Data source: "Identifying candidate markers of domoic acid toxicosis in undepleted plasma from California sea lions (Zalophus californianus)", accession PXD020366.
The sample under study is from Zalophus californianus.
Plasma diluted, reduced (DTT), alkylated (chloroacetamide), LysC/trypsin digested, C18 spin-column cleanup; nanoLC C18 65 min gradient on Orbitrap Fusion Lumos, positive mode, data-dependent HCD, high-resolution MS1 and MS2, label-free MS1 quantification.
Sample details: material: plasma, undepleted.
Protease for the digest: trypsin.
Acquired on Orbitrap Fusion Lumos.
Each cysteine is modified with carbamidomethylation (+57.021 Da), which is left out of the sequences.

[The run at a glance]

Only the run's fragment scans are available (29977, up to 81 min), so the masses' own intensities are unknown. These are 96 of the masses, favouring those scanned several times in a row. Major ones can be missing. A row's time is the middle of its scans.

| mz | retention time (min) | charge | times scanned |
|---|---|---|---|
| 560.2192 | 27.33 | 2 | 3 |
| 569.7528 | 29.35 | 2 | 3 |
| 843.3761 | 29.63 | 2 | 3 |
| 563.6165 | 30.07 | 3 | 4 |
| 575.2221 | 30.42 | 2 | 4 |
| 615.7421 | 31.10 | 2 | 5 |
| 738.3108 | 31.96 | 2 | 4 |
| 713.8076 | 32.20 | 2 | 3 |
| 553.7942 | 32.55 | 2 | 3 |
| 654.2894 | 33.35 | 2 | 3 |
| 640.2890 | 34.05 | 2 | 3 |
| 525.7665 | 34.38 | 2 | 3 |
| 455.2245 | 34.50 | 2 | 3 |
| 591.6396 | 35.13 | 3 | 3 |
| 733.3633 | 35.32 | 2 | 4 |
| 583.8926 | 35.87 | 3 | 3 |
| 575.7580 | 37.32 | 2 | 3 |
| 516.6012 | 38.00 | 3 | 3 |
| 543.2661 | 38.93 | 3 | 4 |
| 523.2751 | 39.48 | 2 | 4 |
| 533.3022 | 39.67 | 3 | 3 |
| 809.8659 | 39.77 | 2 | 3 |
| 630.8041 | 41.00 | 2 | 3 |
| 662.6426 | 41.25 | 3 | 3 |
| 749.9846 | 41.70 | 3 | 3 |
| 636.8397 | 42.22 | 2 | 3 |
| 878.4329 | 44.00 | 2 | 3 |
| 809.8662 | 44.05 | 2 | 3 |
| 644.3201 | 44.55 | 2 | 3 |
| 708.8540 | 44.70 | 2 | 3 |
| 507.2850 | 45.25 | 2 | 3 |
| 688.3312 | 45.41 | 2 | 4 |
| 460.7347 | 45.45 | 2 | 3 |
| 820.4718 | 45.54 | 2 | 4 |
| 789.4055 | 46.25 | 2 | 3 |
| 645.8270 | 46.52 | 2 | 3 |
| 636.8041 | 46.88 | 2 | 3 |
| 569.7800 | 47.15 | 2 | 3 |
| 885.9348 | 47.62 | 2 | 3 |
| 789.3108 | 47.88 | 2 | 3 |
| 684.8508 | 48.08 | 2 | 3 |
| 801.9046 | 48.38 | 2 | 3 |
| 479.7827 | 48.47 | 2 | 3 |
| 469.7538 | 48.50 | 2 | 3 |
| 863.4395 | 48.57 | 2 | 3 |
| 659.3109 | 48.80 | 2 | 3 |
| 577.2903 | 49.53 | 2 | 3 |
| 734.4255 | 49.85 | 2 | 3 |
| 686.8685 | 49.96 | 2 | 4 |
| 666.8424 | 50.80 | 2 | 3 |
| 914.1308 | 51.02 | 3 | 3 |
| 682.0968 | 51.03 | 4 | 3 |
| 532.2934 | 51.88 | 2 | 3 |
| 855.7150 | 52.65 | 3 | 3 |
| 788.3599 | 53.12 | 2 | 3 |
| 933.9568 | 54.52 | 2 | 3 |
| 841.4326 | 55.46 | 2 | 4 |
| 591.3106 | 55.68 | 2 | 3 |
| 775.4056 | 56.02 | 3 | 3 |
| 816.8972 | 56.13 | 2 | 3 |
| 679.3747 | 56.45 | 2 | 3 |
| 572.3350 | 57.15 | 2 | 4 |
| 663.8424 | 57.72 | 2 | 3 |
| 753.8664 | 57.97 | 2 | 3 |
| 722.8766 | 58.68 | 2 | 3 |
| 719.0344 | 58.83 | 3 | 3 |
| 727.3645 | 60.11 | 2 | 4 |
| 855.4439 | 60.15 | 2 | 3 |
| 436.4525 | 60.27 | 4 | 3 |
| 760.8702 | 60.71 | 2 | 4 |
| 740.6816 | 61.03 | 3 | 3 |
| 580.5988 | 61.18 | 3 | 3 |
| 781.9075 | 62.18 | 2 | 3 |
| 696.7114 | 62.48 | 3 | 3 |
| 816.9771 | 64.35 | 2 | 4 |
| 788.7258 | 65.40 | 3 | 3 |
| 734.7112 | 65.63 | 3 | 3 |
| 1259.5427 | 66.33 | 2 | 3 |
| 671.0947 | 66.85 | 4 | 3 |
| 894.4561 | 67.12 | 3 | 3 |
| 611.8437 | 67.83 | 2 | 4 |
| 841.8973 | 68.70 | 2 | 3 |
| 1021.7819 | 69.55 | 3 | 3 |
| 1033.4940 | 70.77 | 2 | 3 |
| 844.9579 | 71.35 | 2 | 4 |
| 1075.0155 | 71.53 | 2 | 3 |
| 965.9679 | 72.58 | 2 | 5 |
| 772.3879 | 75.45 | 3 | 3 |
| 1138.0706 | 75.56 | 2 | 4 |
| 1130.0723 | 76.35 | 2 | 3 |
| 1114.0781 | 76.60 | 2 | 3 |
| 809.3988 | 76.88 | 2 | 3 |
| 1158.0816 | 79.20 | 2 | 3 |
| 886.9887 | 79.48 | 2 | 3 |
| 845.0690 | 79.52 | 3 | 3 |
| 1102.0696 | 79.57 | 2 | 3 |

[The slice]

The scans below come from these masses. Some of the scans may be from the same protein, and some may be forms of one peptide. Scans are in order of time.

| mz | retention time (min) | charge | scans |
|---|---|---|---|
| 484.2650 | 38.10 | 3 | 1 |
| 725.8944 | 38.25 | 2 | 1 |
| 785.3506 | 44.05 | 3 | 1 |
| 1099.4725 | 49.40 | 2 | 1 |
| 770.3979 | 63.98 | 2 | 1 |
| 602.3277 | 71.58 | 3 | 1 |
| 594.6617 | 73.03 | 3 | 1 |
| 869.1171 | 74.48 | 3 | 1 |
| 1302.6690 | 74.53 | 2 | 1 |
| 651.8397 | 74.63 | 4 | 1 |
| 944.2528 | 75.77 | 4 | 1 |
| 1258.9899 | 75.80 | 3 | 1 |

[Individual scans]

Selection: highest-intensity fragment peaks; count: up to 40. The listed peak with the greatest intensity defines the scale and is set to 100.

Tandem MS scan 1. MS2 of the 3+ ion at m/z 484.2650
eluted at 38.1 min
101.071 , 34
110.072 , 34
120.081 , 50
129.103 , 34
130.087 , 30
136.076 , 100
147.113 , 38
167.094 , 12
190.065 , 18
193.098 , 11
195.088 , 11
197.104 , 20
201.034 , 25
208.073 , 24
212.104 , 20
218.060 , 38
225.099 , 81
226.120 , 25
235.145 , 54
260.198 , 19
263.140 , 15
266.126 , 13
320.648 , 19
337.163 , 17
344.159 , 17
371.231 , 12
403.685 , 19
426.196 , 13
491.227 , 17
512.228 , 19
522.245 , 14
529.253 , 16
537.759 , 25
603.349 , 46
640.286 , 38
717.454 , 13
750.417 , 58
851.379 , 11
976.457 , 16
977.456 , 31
Peak annotations: 101.071: immonium Q | 110.072: immonium H | 120.081: immonium F | 129.103: y1-H2O | 130.087: y1-NH3 | 147.113: y1 | 197.104: a2 | 225.099: b2 | 260.198: y2 | 371.231: internal IVSA | 717.454: y7
Shortlist: {"SHPQFHSIVSALK": 0.90}

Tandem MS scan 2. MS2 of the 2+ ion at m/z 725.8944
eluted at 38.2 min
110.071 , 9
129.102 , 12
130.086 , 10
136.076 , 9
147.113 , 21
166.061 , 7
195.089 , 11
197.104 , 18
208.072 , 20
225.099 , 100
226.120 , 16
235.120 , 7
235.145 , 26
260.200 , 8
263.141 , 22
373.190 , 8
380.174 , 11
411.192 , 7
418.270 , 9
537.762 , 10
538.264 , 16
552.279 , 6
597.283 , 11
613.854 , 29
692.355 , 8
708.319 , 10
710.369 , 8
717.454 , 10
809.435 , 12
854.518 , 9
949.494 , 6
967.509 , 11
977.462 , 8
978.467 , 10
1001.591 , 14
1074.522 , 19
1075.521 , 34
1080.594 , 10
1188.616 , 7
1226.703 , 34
Same neutral mass as scan 1, at another charge and at about the same time. Recurring here: scan 1's b2, y1, y2 and y7.
Peak annotations: 110.071: immonium H | 129.102: y1-H2O | 130.086: y1-NH3 | 147.113: y1 | 197.104: a2 | 225.099: b2 | 226.120: internal PQ | 235.120: internal HP | 260.200: y2 | 373.190: internal PQF | 411.192: b7^2 | 418.270: y4 | 552.279: b10-NH3^2 | 597.283: b5 | 613.854: y11^2 | 710.369: internal PQFHSI | 717.454: y7 | 854.518: y8 | 1001.591: y9 | 1226.703: y11
Shortlist: {"SHPQFHSIVSALK": 0.99}

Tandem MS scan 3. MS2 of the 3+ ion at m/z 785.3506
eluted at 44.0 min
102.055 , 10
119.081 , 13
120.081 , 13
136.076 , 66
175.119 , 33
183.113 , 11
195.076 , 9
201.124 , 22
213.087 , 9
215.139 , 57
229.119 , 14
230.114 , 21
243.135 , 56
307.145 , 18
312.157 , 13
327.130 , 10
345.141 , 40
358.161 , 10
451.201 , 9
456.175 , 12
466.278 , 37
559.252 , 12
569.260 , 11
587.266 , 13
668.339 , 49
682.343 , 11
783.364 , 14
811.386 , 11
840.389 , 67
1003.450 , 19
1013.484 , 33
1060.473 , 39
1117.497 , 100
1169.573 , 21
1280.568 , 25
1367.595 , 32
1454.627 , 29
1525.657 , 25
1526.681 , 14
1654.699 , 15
Peak annotations: 102.055: immonium E | 136.076: immonium Y | 175.119: y1 | 201.124: internal DI-CO | 215.139: a2 | 229.119: internal DI | 230.114: internal TQ | 243.135: b2 | 327.130: internal TQD-H2O | 345.141: internal TQD | 358.161: internal DIE | 466.278: y3 | 559.252: y10^2 | 569.260: b5-H2O | 587.266: b5 | 668.339: y5 | 682.343: b6-H2O | 783.364: y6 | 811.386: b7-H2O | 840.389: y7 | 1003.450: y8 | 1060.473: y9 | 1117.497: y10 | 1280.568: y11 | 1367.595: y12 | 1454.627: y13 | 1525.657: y14 | 1654.699: y15
Shortlist: {"IETQDIEASSYGGYGDSDYKR": 0.99}

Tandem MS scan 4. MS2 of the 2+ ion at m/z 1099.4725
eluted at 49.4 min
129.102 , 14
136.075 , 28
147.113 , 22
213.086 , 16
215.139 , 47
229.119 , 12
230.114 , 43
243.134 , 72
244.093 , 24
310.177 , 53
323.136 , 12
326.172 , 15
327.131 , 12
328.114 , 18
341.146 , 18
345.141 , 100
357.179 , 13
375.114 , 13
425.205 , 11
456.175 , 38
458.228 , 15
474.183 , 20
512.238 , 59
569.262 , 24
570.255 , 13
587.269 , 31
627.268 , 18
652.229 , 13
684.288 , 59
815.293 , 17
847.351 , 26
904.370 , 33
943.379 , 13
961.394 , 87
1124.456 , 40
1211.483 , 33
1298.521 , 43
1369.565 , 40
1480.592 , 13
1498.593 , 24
Relative to scan 3, this peptide measures about 156.10 Da lighter. The peaks in common include scan 3's b2 and b5. Moved by the same mass: scan 3's y3 to 310.177 (y2 here), y5 to 512.238 (y4 here), y6 to 627.268 (y5 here), y7 to 684.288 (y6 here), y8 to 847.351 (y7 here).
Peak annotations: 129.102: y1-H2O | 136.075: immonium Y | 147.113: y1 | 215.139: a2 | 229.119: internal DI | 230.114: internal TQ | 243.134: b2 | 244.093: internal QD | 310.177: y2 | 326.172: b3-H2O | 327.131: internal TQD-H2O | 345.141: internal TQD | 357.179: internal QDI | 375.114: internal GDSD | 425.205: y3 | 458.228: internal TQDI | 474.183: internal ETQD | 512.238: y4 | 569.262: b5-H2O | 587.269: b5 | 627.268: y5 | 684.288: y6 | 847.351: y7 | 904.370: y8 | 943.379: y9-H2O | 961.394: y9 | 1124.456: y10 | 1211.483: y11 | 1298.521: y12 | 1369.565: y13 | 1480.592: y14-H2O | 1498.593: y14
Shortlist: {"IETQDIEASSYGGYGDSDYK": 0.99}

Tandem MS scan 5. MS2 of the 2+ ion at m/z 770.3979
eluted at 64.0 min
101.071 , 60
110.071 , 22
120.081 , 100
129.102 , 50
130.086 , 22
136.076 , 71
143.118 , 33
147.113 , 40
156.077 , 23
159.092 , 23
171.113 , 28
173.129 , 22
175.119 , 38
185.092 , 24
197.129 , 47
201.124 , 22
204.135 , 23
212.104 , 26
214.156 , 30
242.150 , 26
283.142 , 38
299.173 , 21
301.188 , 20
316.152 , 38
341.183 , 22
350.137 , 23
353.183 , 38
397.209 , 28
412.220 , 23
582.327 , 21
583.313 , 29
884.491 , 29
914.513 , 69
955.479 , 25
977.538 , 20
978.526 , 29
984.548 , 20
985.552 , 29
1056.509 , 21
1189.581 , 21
Peak annotations: 101.071: a1 | 129.102: y1-H2O | 130.086: y1-NH3 | 136.076: immonium Y | 147.113: y1 | 214.156: a2 | 242.150: b2 | 316.152: internal DIS | 353.183: b3-NH3 | 397.209: y3 | 583.313: y5 | 1056.509: y9
Shortlist: {"QLQLNMDISVSYK selected as M+1": 0.70, "another sequence or form": 0.30}

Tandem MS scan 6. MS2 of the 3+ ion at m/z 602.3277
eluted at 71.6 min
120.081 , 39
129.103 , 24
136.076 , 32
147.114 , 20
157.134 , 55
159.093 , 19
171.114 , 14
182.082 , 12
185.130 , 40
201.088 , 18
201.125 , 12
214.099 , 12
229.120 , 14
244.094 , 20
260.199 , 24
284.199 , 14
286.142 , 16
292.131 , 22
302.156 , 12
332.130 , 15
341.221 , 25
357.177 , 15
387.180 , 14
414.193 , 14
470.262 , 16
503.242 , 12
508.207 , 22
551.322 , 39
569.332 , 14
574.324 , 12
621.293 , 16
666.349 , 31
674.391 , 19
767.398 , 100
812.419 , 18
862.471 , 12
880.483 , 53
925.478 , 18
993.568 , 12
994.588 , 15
Peak annotations: 129.103: y1-H2O | 136.076: immonium Y | 147.114: y1 | 157.134: a2 | 185.130: b2 | 201.125: internal VE-CO | 229.120: internal VE | 244.094: internal DQ | 260.199: y2 | 284.199: b3 | 286.142: internal VEG | 292.131: internal YQ | 357.177: internal DQL | 470.262: b5 | 508.207: internal TDYQ | 551.322: y4 | 569.332: b6 | 666.349: y5 | 767.398: y6 | 812.419: b8 | 862.471: y7-H2O | 880.483: y7 | 993.568: y8
Shortlist: {"ALVEGVDQLLTDYQIK": 0.99}

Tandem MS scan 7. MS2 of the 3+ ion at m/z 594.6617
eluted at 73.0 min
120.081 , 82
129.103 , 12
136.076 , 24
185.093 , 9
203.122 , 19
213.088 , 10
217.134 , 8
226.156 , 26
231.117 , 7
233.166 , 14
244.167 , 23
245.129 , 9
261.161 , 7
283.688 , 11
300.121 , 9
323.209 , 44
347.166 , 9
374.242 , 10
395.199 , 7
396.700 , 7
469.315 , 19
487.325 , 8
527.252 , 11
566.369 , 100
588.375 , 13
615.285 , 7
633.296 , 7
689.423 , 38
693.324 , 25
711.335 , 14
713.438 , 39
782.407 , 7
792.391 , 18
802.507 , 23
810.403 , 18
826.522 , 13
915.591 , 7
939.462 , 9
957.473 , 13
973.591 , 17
Peak annotations: 129.103: y1-H2O | 136.076: immonium Y | 203.122: a2 | 231.117: b2 | 244.167: y4^2 | 374.242: y3 | 469.315: y4-H2O | 487.325: y4 | 588.375: y5 | 615.285: b6-H2O | 633.296: b6 | 689.423: y6 | 802.507: y7 | 915.591: y8
Shortlist: {"MVETTAYALLTTLNLK": 0.99}

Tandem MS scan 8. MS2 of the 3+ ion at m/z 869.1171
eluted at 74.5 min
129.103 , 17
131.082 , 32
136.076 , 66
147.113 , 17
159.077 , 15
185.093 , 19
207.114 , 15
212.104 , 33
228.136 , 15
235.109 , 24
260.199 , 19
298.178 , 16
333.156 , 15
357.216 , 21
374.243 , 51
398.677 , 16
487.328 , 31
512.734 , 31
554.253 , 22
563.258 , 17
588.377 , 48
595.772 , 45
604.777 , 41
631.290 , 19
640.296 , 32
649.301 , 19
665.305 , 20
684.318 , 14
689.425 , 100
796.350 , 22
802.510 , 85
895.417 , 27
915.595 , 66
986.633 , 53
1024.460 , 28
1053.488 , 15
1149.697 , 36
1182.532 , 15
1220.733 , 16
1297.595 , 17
Peak annotations: 129.103: y1-H2O | 131.082: a2 | 136.076: immonium Y | 147.113: y1 | 159.077: b2 | 207.114: internal AY-CO | 212.104: internal PN | 228.136: a3 | 235.109: internal AY | 260.199: y2 | 357.216: y3-NH3 | 374.243: y3 | 487.328: y4 | 588.377: y5 | 689.425: y6 | 802.510: y7 | 915.595: y8 | 986.633: y9 | 1053.488: b11 | 1149.697: y10 | 1182.532: b12 | 1220.733: y11
Shortlist: {"SAPNSGTAHMVETTAYALLTTLNLK selected as M+1": 0.99}

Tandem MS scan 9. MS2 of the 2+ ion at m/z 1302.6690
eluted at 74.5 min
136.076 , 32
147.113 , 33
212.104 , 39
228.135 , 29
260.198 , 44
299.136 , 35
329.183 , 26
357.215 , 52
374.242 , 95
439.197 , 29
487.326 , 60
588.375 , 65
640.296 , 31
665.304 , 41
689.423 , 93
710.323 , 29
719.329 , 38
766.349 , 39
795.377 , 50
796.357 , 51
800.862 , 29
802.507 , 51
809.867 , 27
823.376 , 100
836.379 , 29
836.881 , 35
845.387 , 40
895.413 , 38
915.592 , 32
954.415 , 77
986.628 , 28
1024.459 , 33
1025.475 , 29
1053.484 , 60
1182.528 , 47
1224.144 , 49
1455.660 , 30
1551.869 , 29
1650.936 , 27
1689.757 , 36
Against scan 7, the neutral mass is about 822.36 Da heavier. The peaks in common include scan 7's y3, y4, y5, y6, y7 and y8. Shifted by that mass: scan 7's b2 to 1053.484 (b11 here), b6 to 1455.660 (b15 here).
Peak annotations: 136.076: immonium Y | 147.113: y1 | 212.104: internal PN | 228.135: a3 | 260.198: y2 | 299.136: internal PNS | 329.183: internal TLN | 357.215: y3-NH3 | 374.242: y3 | 439.197: b5-H2O | 487.326: y4 | 588.375: y5 | 689.423: y6 | 719.329: b15-H2O^2 | 795.377: a9 | 800.862: b16-H2O^2 | 802.507: y7 | 809.867: b16^2 | 823.376: b9 | 836.379: b17-H2O^2 | 836.881: b17-H2O^2 M+1 | 845.387: b17^2 | 915.592: y8 | 954.415: b10 | 986.628: y9 | 1053.484: b11 | 1182.528: b12 | 1455.660: b15 | 1551.869: y14 | 1650.936: y15 | 1689.757: b17
Shortlist: {"SAPNSGTAHMVETTAYALLTTLNLK": 0.99}

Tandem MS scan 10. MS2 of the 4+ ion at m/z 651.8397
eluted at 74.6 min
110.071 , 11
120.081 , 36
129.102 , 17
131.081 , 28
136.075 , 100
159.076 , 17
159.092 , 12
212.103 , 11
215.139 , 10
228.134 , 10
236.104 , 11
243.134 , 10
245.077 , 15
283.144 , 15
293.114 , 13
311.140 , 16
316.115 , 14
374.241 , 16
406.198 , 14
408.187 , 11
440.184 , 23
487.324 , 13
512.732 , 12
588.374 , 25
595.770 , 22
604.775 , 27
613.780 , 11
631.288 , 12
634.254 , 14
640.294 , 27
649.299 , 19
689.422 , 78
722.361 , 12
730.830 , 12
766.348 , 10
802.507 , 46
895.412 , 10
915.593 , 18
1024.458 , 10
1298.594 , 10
Same neutral mass as scan 9, at another charge and at about the same time. The peaks in common include scan 9's y3, y4, y5, y6, y7 and y8.
Peak annotations: 110.071: immonium H | 129.102: y1-H2O | 131.081: a2 | 136.075: immonium Y | 159.076: b2 | 212.103: internal PN | 215.139: internal LT | 228.134: a3 | 374.241: y3 | 440.184: b5-NH3 | 487.324: y4 | 588.374: y5 | 689.422: y6 | 802.507: y7 | 915.593: y8
Shortlist: {"SAPNSGTAHMVETTAYALLTTLNLK": 0.90}

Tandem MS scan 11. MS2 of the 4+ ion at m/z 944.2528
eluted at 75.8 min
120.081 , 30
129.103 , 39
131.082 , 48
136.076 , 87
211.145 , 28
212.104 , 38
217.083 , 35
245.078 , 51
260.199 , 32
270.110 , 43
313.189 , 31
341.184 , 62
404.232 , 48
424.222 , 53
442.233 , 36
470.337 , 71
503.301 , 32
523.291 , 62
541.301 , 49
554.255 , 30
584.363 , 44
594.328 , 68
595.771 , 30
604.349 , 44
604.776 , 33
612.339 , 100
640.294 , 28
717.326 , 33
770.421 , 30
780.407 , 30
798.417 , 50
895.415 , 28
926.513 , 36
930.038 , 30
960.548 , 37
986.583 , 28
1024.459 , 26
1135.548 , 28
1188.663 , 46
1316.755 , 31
Peak annotations: 129.103: y1-H2O | 131.082: a2 | 136.076: immonium Y | 260.199: y2 | 470.337: y4 | 930.038: y16^2 | 960.548: y8 | 986.583: y17^2 | 1188.663: y10 | 1316.755: y11
Shortlist: {"SAPNSGTAHMVETTAYALLTTLNLKDINYVNPIIK": 0.60, "another sequence or form": 0.40}

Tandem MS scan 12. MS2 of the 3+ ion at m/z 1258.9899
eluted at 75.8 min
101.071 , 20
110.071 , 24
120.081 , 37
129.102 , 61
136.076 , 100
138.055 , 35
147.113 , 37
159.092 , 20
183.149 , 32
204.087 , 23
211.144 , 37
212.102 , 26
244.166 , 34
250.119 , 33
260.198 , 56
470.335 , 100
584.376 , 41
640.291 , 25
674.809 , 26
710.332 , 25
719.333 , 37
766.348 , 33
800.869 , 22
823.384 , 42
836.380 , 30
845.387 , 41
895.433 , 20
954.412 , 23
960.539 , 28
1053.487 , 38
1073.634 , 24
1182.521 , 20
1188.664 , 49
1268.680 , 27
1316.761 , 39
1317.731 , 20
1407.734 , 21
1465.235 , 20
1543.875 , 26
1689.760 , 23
Peak annotations: 110.071: immonium H | 129.102: y1-H2O | 136.076: immonium Y | 147.113: y1 | 183.149: internal PI-CO | 211.144: internal PI | 212.102: internal PN | 260.198: y2 | 470.335: y4 | 584.376: y5 | 719.333: b15-H2O^2 | 836.380: b17-H2O^2 | 845.387: b17^2 | 954.412: b10 | 1053.487: b11 | 1073.634: y9 | 1182.521: b12 | 1188.664: y10 | 1316.761: y11 | 1465.235: b28^2 | 1689.760: b17
Shortlist: {"SAPNSGTAHMVETTAYALLTTLN(deam)LKDINYVNPIIK": 0.40, "SAPNSGTAHMVETTAYALLTTLNLKDINYVNPIIK selected as M+1": 0.10, "another sequence or form": 0.50}

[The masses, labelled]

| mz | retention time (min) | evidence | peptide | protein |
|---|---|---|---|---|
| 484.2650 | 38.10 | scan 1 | SHPQFHSIVSALK | Complement C5 (A0A6J2EZS2) |
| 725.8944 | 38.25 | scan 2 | SHPQFHSIVSALK | Complement C5 (A0A6J2EZS2) |
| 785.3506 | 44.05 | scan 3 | IETQDIEASSYGGYGDSDYKR | Complement C5 (A0A6J2EZS2) |
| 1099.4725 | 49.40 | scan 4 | IETQDIEASSYGGYGDSDYK | Complement C5 (A0A6J2EZS2) |
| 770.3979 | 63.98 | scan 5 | QLQLNMDISVSYK selected as M+1 (uncertain) | Complement C5 (A0A6J2EZS2), if the peptide is right |
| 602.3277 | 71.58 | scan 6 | ALVEGVDQLLTDYQIK | Complement C5 (A0A6J2EZS2) |
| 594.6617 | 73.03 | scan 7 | MVETTAYALLTTLNLK | Complement C5 (A0A6J2EZS2) |
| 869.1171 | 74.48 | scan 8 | SAPNSGTAHMVETTAYALLTTLNLK selected as M+1 | Complement C5 (A0A6J2EZS2) |
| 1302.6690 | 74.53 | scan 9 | SAPNSGTAHMVETTAYALLTTLNLK | Complement C5 (A0A6J2EZS2) |
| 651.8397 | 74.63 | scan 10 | SAPNSGTAHMVETTAYALLTTLNLK | Complement C5 (A0A6J2EZS2) |
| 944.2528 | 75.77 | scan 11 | SAPNSGTAHMVETTAYALLTTLNLKDINYVNPIIK (uncertain) | Complement C5 (A0A6J2EZS2), if the peptide is right |
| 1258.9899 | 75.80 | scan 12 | SAPNSGTAHMVETTAYALLTTLN(deam)LKDINYVNPIIK (only a guess) | Complement C5 (A0A6J2EZS2), if the peptide is right |

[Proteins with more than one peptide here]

- Scans 1, 2, 3, 4, 6, 7, 8, 9 and 10: 6 peptides of Complement C5 (C5, A0A6J2EZS2). These scans cover residues 1201-1213, 1238-1262, 1381-1401 and 1441-1456 of its 1679 residues. Scans 5, 11 and 12 may belong here too.